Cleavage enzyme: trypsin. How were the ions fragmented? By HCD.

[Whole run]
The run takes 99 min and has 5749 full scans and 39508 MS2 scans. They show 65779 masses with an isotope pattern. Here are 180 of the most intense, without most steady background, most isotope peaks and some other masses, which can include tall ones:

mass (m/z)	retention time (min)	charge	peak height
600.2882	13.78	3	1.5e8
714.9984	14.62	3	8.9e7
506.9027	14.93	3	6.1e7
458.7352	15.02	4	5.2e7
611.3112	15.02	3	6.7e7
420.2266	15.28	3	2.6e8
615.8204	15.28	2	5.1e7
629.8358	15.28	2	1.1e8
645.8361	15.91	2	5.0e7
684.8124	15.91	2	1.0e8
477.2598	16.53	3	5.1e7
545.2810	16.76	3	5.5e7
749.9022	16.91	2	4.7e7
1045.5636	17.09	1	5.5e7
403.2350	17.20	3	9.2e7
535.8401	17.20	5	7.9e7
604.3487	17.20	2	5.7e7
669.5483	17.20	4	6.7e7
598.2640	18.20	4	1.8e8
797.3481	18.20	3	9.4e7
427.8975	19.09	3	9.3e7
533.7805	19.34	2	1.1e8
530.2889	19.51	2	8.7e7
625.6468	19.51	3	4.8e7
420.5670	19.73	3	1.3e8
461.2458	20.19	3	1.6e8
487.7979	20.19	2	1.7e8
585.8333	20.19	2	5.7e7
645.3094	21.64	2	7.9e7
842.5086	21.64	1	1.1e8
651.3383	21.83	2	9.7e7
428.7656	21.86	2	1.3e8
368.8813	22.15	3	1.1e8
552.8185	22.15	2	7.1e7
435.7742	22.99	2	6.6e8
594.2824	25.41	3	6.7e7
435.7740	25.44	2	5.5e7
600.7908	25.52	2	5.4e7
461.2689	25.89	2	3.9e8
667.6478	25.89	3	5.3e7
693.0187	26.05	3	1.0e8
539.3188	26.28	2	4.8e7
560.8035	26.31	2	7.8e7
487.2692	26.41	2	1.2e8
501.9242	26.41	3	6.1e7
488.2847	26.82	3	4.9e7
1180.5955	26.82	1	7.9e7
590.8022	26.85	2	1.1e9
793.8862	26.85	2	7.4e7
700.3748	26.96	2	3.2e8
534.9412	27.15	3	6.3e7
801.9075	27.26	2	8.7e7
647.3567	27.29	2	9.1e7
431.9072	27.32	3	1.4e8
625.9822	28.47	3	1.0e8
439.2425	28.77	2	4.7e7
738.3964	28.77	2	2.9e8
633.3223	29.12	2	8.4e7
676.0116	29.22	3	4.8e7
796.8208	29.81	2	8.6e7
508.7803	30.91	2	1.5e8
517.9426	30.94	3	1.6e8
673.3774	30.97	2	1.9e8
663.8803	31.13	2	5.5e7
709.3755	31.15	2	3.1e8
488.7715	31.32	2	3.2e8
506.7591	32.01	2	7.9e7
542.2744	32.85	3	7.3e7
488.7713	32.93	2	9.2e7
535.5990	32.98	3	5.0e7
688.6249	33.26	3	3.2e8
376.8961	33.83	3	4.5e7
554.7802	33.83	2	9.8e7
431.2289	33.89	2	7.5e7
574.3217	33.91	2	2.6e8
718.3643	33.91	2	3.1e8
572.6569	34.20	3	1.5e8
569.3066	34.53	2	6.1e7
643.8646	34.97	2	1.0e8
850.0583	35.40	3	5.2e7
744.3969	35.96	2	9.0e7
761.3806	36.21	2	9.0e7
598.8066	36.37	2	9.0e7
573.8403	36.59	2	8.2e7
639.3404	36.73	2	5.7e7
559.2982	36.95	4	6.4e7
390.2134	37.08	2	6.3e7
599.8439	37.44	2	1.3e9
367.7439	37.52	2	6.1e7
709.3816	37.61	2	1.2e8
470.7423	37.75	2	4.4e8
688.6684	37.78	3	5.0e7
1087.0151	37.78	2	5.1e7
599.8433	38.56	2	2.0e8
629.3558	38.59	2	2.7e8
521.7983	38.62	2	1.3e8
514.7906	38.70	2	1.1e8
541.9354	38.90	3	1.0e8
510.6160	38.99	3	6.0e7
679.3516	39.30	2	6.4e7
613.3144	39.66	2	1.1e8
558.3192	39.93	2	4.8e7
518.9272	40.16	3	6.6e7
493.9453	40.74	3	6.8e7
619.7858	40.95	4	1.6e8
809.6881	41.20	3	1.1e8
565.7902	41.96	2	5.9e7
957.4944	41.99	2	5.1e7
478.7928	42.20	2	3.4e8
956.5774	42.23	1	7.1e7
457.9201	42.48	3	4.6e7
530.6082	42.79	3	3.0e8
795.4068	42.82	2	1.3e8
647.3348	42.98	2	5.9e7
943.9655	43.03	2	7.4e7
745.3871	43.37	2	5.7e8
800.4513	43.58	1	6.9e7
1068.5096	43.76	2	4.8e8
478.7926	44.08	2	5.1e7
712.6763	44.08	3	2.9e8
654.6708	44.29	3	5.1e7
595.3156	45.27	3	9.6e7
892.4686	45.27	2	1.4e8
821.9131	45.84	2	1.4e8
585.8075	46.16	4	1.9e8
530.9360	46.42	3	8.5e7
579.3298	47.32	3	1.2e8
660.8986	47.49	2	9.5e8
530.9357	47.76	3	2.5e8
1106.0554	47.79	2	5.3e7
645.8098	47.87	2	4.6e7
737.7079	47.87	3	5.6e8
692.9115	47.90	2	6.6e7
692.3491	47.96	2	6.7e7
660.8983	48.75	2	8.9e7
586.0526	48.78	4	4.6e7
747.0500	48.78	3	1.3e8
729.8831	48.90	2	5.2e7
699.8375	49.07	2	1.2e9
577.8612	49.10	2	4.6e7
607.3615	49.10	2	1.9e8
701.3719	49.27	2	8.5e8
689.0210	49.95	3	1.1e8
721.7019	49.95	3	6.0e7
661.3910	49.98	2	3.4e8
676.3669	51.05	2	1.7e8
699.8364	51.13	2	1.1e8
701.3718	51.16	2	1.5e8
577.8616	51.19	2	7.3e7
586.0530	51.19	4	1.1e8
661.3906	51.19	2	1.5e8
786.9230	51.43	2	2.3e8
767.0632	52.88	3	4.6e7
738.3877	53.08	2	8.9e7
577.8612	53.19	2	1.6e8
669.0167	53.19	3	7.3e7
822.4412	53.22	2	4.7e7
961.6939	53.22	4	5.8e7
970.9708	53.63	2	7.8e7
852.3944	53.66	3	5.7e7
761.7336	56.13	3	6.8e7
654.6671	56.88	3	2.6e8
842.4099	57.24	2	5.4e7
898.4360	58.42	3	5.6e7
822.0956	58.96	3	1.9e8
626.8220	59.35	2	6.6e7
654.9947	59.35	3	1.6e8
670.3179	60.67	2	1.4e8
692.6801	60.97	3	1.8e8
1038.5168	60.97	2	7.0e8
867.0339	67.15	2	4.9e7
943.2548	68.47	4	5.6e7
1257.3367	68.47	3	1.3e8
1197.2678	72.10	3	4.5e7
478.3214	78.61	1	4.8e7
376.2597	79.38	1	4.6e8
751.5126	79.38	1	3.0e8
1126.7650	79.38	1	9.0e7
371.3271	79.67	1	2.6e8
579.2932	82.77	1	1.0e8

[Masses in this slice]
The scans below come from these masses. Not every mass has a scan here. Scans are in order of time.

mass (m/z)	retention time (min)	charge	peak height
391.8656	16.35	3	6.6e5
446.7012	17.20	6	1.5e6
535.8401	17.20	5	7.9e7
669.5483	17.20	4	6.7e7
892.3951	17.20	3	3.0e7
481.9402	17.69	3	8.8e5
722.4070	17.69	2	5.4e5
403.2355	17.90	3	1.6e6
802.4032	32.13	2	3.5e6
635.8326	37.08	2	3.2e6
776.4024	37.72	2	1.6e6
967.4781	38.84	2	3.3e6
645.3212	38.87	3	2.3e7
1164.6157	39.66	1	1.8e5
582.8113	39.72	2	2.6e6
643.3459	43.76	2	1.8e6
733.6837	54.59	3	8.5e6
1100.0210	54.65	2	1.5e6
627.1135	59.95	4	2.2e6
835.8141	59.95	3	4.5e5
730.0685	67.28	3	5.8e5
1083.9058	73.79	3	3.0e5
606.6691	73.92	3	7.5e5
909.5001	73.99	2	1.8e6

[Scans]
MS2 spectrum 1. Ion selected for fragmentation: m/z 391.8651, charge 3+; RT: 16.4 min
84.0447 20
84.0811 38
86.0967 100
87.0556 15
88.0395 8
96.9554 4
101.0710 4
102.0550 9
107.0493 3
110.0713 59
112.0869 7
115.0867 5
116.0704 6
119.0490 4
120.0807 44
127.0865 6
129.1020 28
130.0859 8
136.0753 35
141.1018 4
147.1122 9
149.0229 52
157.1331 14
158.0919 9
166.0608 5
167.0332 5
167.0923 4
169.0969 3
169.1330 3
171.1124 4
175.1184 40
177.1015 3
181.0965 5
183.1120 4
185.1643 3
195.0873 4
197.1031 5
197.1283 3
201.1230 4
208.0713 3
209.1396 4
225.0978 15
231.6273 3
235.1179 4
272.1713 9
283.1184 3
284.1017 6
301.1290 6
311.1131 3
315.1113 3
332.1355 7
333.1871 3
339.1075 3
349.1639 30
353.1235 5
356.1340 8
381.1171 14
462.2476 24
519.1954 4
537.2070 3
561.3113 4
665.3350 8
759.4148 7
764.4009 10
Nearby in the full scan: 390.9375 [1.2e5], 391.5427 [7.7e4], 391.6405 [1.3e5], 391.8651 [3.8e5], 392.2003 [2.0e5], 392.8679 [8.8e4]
Best hit: NYHPTVIC[+71.0371]R
Match confidence: probable
Labelled peaks:
* 86.0967 = imm L/I
* 87.0556 = a1
* 110.0713 = imm H
* 112.0869 = imm R-NH3
* 136.0753 = imm Y
* 158.0919 = y1-NH3
* 175.1184 = y1
* 183.1120 = int(TV-H2O)
* 201.1230 = int(TV)
* 231.6273 = y3++
* 235.1179 = int(HP)
* 301.1290 = int(YH)
* 332.1355 = y2-NH3
* 349.1639 = y2
* 462.2476 = y3
* 561.3113 = y4
* 759.4148 = y6

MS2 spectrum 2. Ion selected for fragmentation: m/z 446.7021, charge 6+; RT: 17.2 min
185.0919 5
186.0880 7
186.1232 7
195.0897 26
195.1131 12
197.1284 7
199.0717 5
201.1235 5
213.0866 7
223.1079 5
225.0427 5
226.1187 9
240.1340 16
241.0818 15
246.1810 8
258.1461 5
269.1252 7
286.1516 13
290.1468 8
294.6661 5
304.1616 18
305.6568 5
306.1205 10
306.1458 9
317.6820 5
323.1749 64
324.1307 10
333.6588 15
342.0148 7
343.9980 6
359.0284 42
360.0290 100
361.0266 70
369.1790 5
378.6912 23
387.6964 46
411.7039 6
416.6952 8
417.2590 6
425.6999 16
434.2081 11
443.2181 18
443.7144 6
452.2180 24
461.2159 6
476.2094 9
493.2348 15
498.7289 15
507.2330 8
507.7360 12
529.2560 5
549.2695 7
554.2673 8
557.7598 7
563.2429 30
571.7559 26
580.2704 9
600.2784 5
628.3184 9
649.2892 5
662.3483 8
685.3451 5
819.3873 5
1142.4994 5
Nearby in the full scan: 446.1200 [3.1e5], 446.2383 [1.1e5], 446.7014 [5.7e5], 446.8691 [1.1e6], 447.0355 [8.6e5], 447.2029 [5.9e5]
Best hit: HGEWRPSYEKEEDEEEGQRER
Match confidence: secure
Labelled peaks:
* 185.0919 = int(PS)
* 186.0880 = int(GQ)
* 195.0897 = b2
* 240.1340 = int(EK-H2O)
* 258.1461 = int(EK)
* 286.1516 = y2-H2O
* 294.6661 = y4++
* 304.1616 = y2
* 306.1205 = b3-H2O
* 323.1749 = y5++
* 324.1307 = b3
* 333.6588 = b5++
* 378.6912 = y6-H2O++
* 387.6964 = y6++
* 416.6952 = b7-H2O++
* 425.6999 = b7++
* 452.2180 = y7++
* 507.2330 = b8++
* 507.7360 = y8-H2O++
* 529.2560 = int(GEWR)
* 563.2429 = b9-NH3++
* 571.7559 = b9++
* 628.3184 = y5-NH3
* 649.2892 = b5-NH3
* 1142.4994 = b9

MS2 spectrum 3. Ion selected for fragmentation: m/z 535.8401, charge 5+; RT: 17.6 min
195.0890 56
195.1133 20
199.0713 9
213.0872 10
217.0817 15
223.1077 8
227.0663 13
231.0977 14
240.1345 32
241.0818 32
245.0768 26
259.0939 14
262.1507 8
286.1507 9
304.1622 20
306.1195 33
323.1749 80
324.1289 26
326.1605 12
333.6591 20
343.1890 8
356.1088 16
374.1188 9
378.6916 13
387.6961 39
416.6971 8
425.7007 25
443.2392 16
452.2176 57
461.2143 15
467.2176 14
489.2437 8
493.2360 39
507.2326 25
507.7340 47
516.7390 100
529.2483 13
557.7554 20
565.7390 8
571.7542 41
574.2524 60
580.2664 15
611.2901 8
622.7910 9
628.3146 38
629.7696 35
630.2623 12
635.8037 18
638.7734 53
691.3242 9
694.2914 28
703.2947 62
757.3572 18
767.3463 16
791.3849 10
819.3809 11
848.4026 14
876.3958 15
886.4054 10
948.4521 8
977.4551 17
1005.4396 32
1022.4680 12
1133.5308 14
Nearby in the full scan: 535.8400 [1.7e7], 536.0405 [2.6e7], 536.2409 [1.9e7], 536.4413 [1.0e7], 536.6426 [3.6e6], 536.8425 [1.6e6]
The same neutral mass as scan 2, at another charge and at about the same time. Shared peaks include that scan's b5++, b7++, b8++, b9++, y2, y5++, y6++ and y7++.
Best hit: HGEWRPSYEKEEDEEEGQRER
Match confidence: secure
Labelled peaks:
* 195.0890 = b2
* 217.0817 = int(ED-CO)
* 227.0663 = int(ED-H2O)
* 231.0977 = int(EE-CO)
* 241.0818 = int(EE-H2O)
* 245.0768 = int(ED)
* 259.0939 = int(EE)
* 286.1507 = y2-H2O
* 304.1622 = y2
* 306.1195 = b3-H2O
* 323.1749 = y5++
* 324.1289 = b3
* 333.6591 = b5++
* 343.1890 = int(WR)
* 356.1088 = int(EED-H2O)
* 374.1188 = int(EED)
* 378.6916 = y6-H2O++
* 387.6961 = y6++
* 416.6971 = b7-H2O++
* 425.7007 = b7++
* 443.2392 = y3-NH3
* 452.2176 = y7++
* 467.2176 = b11+++
* 507.2326 = b8++
* 507.7340 = y8-H2O++
* 516.7390 = y8++
* 529.2483 = int(GEWR)
* 565.7390 = y9-NH3++
* 571.7542 = b9++
* 574.2524 = y9++
* 628.3146 = y5-NH3
* 629.7696 = y10-H2O++
* 630.2623 = y10-NH3++
* 635.8037 = b10++
* 638.7734 = y10++
* 691.3242 = b11-H2O++
* 694.2914 = y11-H2O++
* 703.2947 = y11++
* 757.3572 = y6-NH3
* 767.3463 = y12++
* 886.4054 = y7-NH3
* 1005.4396 = y16++

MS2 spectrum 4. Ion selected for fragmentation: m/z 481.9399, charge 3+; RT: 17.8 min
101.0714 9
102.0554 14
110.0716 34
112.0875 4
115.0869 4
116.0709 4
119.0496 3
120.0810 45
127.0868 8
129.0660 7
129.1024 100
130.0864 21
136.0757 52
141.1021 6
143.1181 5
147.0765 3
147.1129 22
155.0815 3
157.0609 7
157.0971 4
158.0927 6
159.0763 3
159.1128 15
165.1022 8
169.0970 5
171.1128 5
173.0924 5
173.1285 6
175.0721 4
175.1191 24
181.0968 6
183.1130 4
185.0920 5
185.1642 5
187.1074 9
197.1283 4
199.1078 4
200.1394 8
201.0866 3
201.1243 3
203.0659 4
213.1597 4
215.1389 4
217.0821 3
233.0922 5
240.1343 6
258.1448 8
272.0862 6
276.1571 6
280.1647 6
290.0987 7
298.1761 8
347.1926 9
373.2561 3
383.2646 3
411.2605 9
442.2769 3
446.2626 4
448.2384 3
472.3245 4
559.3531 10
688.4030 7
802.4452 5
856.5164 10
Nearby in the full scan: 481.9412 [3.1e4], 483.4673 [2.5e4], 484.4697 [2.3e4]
Best hit: VSSDAKPTVLVAEK
Match confidence: secure
Labelled peaks:
* 102.0554 = imm E
* 129.1024 = y1-H2O
* 130.0864 = y1-NH3
* 147.1129 = y1
* 159.1128 = a2
* 169.0970 = b2-H2O
* 187.1074 = b2
* 258.1448 = y2-H2O
* 276.1571 = y2
* 347.1926 = y3
* 446.2626 = y4
* 559.3531 = y5
* 856.5164 = y8

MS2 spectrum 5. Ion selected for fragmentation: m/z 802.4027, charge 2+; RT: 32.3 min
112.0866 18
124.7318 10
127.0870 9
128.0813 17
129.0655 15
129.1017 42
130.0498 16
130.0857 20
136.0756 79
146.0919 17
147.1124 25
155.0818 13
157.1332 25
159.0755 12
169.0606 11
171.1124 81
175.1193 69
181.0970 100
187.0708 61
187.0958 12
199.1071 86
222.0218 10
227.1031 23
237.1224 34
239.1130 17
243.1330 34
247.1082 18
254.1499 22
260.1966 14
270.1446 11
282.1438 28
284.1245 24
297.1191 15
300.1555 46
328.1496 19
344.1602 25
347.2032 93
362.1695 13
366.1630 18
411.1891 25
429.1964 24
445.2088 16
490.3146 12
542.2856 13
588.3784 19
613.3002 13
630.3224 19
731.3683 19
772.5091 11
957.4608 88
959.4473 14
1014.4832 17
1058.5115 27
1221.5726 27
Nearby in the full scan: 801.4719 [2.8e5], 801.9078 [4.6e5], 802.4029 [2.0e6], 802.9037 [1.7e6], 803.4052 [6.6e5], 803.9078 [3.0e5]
Best hit: ALPTYTPETPADATR
Match confidence: secure
Labelled peaks:
* 112.0866 = imm R-NH3
* 136.0756 = imm Y
* 157.1332 = a2
* 175.1193 = y1
* 270.1446 = int(TPA)
* 284.1245 = int(PAD)
* 328.1496 = int(TPE)
* 344.1602 = int(PTY-H2O)
* 347.2032 = y3
* 362.1695 = int(PTY)
* 366.1630 = int(TYT)
* 429.1964 = int(TPET)
* 445.2088 = y4-NH3
* 613.3002 = y6-NH3
* 630.3224 = y6
* 731.3683 = y7
* 957.4608 = y9
* 1058.5115 = y10
* 1221.5726 = y11

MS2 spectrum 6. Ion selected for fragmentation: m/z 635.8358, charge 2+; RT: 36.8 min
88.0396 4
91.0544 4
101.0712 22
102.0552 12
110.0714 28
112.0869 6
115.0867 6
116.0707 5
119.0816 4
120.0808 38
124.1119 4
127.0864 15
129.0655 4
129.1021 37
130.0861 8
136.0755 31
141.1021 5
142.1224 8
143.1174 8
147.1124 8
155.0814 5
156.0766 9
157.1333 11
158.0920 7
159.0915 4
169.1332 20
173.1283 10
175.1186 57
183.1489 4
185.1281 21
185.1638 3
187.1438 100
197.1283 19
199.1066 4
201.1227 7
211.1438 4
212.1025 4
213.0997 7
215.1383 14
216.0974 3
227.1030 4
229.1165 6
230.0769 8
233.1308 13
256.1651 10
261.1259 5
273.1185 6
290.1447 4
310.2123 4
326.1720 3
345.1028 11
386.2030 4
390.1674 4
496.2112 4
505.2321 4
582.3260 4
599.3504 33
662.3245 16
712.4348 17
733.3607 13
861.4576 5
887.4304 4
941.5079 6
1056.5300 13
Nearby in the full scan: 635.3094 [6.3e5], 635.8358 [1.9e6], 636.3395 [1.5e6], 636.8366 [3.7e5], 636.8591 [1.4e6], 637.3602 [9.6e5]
Best hit: TIDNDIPVIDR
Match confidence: secure
Labelled peaks:
* 88.0396 = imm D
* 112.0869 = imm R-NH3
* 158.0920 = y1-NH3
* 175.1186 = y1
* 187.1438 = a2
* 197.1283 = b2-H2O
* 215.1383 = b2
* 273.1185 = y2-NH3
* 290.1447 = y2
* 310.2123 = int(IPV)
* 326.1720 = int(DIP)
* 345.1028 = int(DND)
* 386.2030 = y3-NH3
* 582.3260 = y5-NH3
* 599.3504 = y5
* 712.4348 = y6
* 941.5079 = y8
* 1056.5300 = y9

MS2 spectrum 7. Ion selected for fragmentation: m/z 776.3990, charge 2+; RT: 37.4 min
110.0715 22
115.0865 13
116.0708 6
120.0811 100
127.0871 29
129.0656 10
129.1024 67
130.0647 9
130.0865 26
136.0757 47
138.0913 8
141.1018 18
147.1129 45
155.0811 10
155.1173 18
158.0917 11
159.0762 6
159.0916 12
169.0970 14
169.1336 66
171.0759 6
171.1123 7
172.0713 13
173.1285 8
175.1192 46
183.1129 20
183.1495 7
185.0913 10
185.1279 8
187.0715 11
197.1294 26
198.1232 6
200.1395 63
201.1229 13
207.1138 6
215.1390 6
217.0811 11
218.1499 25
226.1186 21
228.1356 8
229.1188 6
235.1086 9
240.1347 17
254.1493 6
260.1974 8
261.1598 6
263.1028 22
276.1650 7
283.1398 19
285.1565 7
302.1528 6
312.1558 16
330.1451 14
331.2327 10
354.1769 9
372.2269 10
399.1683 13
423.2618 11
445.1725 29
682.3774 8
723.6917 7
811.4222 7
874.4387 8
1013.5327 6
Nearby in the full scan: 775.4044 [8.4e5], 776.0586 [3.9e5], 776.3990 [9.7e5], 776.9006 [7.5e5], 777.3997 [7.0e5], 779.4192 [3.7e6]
Best hit: NLPVDTTESTAYLK
Match confidence: secure
Labelled peaks:
* 129.1024 = y1-H2O
* 130.0865 = y1-NH3
* 136.0757 = imm Y
* 147.1129 = y1
* 200.1395 = a2
* 228.1356 = b2
* 260.1974 = y2
* 312.1558 = int(PVD)
* 423.2618 = y3
* 682.3774 = y6
* 811.4222 = y7
* 1013.5327 = y9

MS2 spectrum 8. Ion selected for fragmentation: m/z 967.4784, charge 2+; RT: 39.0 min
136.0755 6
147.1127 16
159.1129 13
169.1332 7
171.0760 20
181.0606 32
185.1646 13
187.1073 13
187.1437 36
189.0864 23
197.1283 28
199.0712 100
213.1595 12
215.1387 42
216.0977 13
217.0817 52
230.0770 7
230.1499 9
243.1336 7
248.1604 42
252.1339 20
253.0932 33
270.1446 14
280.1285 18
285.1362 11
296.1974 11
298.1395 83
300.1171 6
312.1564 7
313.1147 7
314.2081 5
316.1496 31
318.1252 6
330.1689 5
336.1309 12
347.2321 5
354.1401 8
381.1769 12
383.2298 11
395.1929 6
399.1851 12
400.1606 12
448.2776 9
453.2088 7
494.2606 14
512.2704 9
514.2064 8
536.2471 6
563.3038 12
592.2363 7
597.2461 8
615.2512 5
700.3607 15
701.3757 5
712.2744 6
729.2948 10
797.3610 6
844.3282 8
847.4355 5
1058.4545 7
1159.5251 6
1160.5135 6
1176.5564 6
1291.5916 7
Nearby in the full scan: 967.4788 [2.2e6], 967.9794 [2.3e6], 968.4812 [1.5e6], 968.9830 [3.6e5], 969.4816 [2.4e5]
Best hit: ESVLTLDNTNFHDTVTK
Match confidence: secure
Labelled peaks:
* 147.1127 = y1
* 159.1129 = int(SV-CO)
* 185.1646 = int(VL-CO)
* 187.1073 = int(SV)
* 187.1437 = int(LT-CO)
* 189.0864 = a2
* 197.1283 = int(LT-H2O)
* 199.0712 = b2-H2O
* 213.1595 = int(VL)
* 215.1387 = int(LT)
* 216.0977 = int(NT)
* 217.0817 = b2
* 230.0770 = int(DN)
* 230.1499 = y2-H2O
* 248.1604 = y2
* 253.0932 = int(HD)
* 285.1362 = int(FH)
* 296.1974 = int(VLT-H2O)
* 298.1395 = b3-H2O
* 314.2081 = int(VLT)
* 316.1496 = b3
* 336.1309 = int(HDT-H2O)
* 347.2321 = y3
* 354.1401 = int(HDT)
* 400.1606 = int(FHD)
* 448.2776 = y4
* 453.2088 = int(HDTV)
* 512.2704 = b5-H2O
* 514.2064 = int(NFHD)
* 563.3038 = y5
* 700.3607 = y6
* 847.4355 = y7
* 1159.5251 = y10-NH3
* 1176.5564 = y10
* 1291.5916 = y11

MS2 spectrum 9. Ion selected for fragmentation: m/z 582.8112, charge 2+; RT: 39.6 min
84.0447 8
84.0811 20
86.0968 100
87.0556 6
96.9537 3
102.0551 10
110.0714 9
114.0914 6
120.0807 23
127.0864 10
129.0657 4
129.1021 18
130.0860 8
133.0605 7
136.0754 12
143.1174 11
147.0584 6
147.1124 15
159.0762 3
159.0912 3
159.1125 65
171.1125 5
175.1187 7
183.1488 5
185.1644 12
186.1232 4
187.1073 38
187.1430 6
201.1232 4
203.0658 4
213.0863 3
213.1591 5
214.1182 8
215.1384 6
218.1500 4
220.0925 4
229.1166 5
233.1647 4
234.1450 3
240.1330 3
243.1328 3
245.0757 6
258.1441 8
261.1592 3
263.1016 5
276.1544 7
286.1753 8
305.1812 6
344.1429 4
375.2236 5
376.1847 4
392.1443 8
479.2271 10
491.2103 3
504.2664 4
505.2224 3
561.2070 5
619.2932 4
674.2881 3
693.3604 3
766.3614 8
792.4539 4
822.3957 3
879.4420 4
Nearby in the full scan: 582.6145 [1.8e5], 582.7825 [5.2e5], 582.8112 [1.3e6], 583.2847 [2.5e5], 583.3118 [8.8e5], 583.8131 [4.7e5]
Best hit: SVVLFDEVEK
Match confidence: secure
Labelled peaks:
* 84.0447 = imm E-H2O
* 84.0811 = imm K-NH3
* 86.0968 = imm L/I
* 102.0551 = imm E
* 120.0807 = imm F
* 129.1021 = y1-H2O
* 130.0860 = y1-NH3
* 147.1124 = y1
* 159.1125 = a2
* 185.1644 = int(VL-CO)
* 187.1073 = b2
* 201.1232 = int(EV-CO)
* 213.1591 = int(VL)
* 229.1166 = int(EV)
* 233.1647 = int(LF-CO)
* 245.0757 = int(DE)
* 258.1441 = y2-H2O
* 261.1592 = int(LF)
* 263.1016 = int(FD)
* 276.1544 = y2
* 286.1753 = b3
* 344.1429 = int(DEV)
* 375.2236 = y3
* 376.1847 = int(LFD)
* 392.1443 = int(FDE)
* 491.2103 = int(FDEV)
* 504.2664 = y4
* 619.2932 = y5
* 766.3614 = y6
* 879.4420 = y7

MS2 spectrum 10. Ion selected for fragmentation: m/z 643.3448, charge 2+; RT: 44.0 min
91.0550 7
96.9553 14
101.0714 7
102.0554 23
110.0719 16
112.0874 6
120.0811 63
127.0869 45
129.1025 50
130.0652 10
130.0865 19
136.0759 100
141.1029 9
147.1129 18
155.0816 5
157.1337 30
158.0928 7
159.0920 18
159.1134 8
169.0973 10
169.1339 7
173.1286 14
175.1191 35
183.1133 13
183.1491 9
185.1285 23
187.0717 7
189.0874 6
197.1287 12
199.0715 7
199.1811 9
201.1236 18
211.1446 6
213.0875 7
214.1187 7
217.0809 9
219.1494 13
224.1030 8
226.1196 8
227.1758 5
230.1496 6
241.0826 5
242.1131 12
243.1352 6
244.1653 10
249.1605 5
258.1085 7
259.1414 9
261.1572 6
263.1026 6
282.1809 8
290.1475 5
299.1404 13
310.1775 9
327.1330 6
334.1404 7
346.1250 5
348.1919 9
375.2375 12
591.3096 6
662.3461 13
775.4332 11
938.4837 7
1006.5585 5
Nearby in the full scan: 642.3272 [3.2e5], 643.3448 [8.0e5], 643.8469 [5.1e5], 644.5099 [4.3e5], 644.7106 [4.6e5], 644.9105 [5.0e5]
Best hit: AIYYLATDSLR
Match confidence: secure
Labelled peaks:
* 112.0874 = imm R-NH3
* 136.0759 = imm Y
* 157.1337 = a2
* 158.0928 = y1-NH3
* 175.1191 = y1
* 185.1285 = b2
* 348.1919 = b3
* 375.2375 = y3
* 591.3096 = y5
* 662.3461 = y6
* 775.4332 = y7

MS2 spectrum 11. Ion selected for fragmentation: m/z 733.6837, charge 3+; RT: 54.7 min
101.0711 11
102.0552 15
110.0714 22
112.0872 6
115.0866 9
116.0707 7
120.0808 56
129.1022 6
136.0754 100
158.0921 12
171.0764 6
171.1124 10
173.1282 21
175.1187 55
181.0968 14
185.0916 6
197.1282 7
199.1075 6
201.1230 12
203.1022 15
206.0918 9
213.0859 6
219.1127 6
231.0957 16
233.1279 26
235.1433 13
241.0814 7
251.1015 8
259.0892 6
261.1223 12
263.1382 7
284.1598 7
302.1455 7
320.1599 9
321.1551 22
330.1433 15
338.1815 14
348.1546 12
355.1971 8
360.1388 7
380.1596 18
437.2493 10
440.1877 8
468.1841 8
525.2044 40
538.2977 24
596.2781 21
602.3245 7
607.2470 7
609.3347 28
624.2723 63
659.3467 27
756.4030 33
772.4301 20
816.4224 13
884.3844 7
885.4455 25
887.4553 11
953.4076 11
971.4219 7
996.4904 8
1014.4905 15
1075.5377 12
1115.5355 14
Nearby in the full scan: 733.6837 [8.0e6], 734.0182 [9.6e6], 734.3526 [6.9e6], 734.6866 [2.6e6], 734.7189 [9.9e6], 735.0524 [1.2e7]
Best hit: SENHGVPYSLTEEFATVYR
Match confidence: secure
Labelled peaks:
* 102.0552 = imm E
* 110.0714 = imm H
* 112.0872 = imm R-NH3
* 120.0808 = imm F
* 136.0754 = imm Y
* 158.0921 = y1-NH3
* 173.1282 = int(SL-CO)
* 175.1187 = y1
* 197.1282 = int(VP)
* 201.1230 = int(SL)
* 203.1022 = int(TE-CO)
* 213.0859 = int(TE-H2O)
* 219.1127 = int(FA)
* 231.0957 = int(TE)
* 233.1279 = int(PY-CO)
* 235.1433 = int(VY-CO)
* 251.1015 = int(YS)
* 261.1223 = int(PY)
* 263.1382 = int(VY)
* 320.1599 = int(FAT)
* 321.1551 = y2-NH3
* 330.1433 = int(PYS-H2O)
* 338.1815 = y2
* 348.1546 = int(PYS)
* 360.1388 = int(TEE)
* 437.2493 = y3
* 440.1877 = a4
* 468.1841 = b4
* 525.2044 = b5
* 538.2977 = y4
* 596.2781 = a6
* 607.2470 = b6-NH3
* 609.3347 = y5
* 624.2723 = b6
* 756.4030 = y6
* 884.3844 = b8
* 885.4455 = y7
* 953.4076 = b9-H2O
* 971.4219 = b9
* 1014.4905 = y8
* 1115.5355 = y9

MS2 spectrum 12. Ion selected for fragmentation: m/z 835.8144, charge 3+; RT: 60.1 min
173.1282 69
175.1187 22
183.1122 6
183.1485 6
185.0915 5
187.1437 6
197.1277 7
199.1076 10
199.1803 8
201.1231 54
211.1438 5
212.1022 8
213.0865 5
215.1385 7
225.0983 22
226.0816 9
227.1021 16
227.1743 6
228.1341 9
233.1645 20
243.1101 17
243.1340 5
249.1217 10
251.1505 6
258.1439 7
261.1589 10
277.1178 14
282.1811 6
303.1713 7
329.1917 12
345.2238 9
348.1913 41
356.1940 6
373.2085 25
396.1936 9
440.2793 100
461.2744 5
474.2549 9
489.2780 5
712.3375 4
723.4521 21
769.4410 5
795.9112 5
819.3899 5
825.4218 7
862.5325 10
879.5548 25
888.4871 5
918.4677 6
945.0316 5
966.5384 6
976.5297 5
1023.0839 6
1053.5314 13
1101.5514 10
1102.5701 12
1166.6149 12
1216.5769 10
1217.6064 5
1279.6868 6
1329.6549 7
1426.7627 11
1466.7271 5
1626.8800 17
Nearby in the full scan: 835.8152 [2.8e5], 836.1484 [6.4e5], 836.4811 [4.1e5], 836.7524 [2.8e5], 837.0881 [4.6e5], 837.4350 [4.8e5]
Best hit: TVFIIGATNRPDIIDPALLRPGR
Match confidence: probable
Labelled peaks:
* 173.1282 = a2
* 175.1187 = y1
* 183.1122 = b2-H2O
* 185.0915 = int(PD-CO)
* 199.1803 = int(II-CO)
* 201.1231 = b2
* 213.0865 = int(PD)
* 227.1743 = int(II)
* 233.1645 = int(FI-CO)
* 261.1589 = int(FI)
* 282.1811 = int(PAL)
* 329.1917 = y3
* 348.1913 = b3
* 440.2793 = y8++
* 461.2744 = b4
* 489.2780 = y9-NH3++
* 862.5325 = y8-NH3
* 879.5548 = y8
* 966.5384 = y18++
* 1023.0839 = y19++
* 1626.8800 = b15

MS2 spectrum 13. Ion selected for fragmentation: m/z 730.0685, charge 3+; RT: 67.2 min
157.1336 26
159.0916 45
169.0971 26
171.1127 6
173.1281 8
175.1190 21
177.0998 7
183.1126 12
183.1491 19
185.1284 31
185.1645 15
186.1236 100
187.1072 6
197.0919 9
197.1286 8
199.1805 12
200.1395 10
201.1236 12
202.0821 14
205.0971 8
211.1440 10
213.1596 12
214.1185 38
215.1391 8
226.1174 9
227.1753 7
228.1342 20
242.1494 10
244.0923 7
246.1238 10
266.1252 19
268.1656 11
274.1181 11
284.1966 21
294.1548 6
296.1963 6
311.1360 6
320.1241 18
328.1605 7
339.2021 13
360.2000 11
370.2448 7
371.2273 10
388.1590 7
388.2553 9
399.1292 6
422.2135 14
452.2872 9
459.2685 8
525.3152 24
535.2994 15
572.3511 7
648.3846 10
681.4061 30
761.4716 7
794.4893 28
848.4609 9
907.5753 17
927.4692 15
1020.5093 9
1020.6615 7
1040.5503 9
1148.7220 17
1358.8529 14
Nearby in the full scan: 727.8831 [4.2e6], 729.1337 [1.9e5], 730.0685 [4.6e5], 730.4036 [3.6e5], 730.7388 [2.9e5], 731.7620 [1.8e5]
Best hit: NVNSWNDPLGALIIGVHQLK
Match confidence: secure
Labelled peaks:
* 159.0916 = imm W
* 186.1236 = a2
* 197.0919 = b2-NH3
* 214.1185 = b2
* 242.1494 = int(LGA)
* 268.1656 = int(PLG)
* 284.1966 = int(IIG)
* 294.1548 = int(GVH)
* 311.1360 = b3-NH3
* 328.1605 = b3
* 339.2021 = int(PLGA)
* 370.2448 = y3-H2O
* 371.2273 = y3-NH3
* 388.1590 = int(NSW)
* 388.2553 = y3
* 422.2135 = int(GVHQ)
* 452.2872 = int(PLGAL)
* 525.3152 = y4
* 681.4061 = y6
* 794.4893 = y7
* 907.5753 = y8
* 1020.6615 = y9
* 1148.7220 = y11
* 1358.8529 = y13

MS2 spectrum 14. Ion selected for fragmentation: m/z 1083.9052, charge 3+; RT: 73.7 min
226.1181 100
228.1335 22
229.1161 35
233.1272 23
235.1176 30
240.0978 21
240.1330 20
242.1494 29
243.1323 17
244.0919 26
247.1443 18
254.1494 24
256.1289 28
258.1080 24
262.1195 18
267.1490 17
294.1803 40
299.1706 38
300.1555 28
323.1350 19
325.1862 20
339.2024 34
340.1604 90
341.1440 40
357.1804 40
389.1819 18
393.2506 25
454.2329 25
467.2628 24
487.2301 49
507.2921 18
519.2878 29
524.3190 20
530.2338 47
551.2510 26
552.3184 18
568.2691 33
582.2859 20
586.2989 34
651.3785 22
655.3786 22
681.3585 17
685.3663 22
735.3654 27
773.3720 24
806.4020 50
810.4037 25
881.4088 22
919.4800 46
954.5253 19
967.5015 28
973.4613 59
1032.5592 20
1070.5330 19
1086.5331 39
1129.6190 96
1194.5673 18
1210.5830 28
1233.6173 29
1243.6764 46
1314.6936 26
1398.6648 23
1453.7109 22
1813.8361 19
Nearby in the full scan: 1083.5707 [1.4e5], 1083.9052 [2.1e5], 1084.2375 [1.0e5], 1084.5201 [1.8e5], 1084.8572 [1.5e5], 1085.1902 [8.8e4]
Best hit: NPQDLLLEAIHSAGFSGALANPLLASESAVSR selected as M+1
Match confidence: probable
Labelled peaks:
* 242.1494 = int(GAL)
* 299.1706 = int(LAN)
* 323.1350 = b3-NH3
* 325.1862 = int(NPL)
* 340.1604 = b3
* 341.1440 = int(PQD)
* 519.2878 = y5
* 551.2510 = b5-NH3
* 568.2691 = b5
* 681.3585 = b6
* 735.3654 = y7
* 806.4020 = y8
* 919.4800 = y9
* 1032.5592 = y10
* 1129.6190 = y11
* 1243.6764 = y12
* 1314.6936 = y13

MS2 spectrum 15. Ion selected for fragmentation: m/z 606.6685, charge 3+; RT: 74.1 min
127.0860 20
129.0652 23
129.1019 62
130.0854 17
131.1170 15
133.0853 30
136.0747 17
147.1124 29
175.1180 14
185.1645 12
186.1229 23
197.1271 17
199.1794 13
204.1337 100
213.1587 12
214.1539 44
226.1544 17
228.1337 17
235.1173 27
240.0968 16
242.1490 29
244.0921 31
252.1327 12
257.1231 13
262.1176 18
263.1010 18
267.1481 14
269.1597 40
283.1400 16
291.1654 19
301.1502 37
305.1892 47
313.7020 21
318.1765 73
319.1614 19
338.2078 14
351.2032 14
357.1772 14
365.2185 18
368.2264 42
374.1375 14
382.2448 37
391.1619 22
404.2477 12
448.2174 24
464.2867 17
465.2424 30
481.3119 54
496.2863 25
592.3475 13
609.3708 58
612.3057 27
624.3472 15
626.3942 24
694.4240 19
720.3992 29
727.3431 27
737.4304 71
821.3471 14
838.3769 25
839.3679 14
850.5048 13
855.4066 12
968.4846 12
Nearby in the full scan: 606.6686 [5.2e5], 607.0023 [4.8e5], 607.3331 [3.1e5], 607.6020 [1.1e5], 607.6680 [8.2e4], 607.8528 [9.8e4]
Best hit: [+43.0058]-IPKVQQLLQDFFNGK
Match confidence: probable
Labelled peaks:
* 129.1019 = a1
* 130.0854 = y1-NH3
* 147.1124 = y1
* 186.1229 = y2-H2O
* 204.1337 = y2
* 214.1539 = int(QL-CO)
* 226.1544 = a2
* 228.1337 = int(VQ)
* 242.1490 = int(QL)
* 244.0921 = int(QD)
* 257.1231 = int(QQ)
* 262.1176 = int(FN)
* 263.1010 = int(DF)
* 301.1502 = y3-NH3
* 305.1892 = b5++
* 318.1765 = y3
* 357.1772 = int(LQD)
* 365.2185 = b3-NH3
* 382.2448 = b3
* 391.1619 = int(QDF)
* 448.2174 = y4-NH3
* 464.2867 = b4-NH3
* 465.2424 = y4
* 481.3119 = b4
* 592.3475 = b5-NH3
* 609.3708 = b5
* 612.3057 = y5
* 694.4240 = int(PKVQQL)
* 720.3992 = b6-NH3
* 727.3431 = y6
* 737.4304 = b6
* 838.3769 = y7-NH3
* 850.5048 = b7
* 855.4066 = y7
* 968.4846 = y8

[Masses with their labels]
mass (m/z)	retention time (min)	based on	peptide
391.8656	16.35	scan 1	NYHPTVIC[+71.0371]R
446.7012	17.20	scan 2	HGEWRPSYEKEEDEEEGQRER
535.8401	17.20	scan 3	HGEWRPSYEKEEDEEEGQRER
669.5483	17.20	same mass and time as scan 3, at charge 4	HGEWRPSYEKEEDEEEGQRER
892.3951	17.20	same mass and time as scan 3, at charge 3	HGEWRPSYEKEEDEEEGQRER
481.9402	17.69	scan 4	VSSDAKPTVLVAEK
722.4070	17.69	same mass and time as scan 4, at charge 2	VSSDAKPTVLVAEK
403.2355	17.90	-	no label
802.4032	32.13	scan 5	ALPTYTPETPADATR
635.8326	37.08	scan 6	TIDNDIPVIDR
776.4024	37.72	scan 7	NLPVDTTESTAYLK
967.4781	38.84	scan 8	ESVLTLDNTNFHDTVTK
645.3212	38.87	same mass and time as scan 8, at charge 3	ESVLTLDNTNFHDTVTK
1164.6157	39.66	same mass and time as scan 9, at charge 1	SVVLFDEVEK
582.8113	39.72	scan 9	SVVLFDEVEK
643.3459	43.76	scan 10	AIYYLATDSLR
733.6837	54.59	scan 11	SENHGVPYSLTEEFATVYR
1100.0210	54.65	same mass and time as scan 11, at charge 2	SENHGVPYSLTEEFATVYR
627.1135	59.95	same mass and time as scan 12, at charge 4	TVFIIGATNRPDIIDPALLRPGR
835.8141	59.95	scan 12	TVFIIGATNRPDIIDPALLRPGR
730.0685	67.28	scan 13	NVNSWNDPLGALIIGVHQLK
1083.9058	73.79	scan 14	NPQDLLLEAIHSAGFSGALANPLLASESAVSR selected as M+1
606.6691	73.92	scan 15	[+43.0058]-IPKVQQLLQDFFNGK
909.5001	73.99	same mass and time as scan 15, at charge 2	[+43.0058]-IPKVQQLLQDFFNGK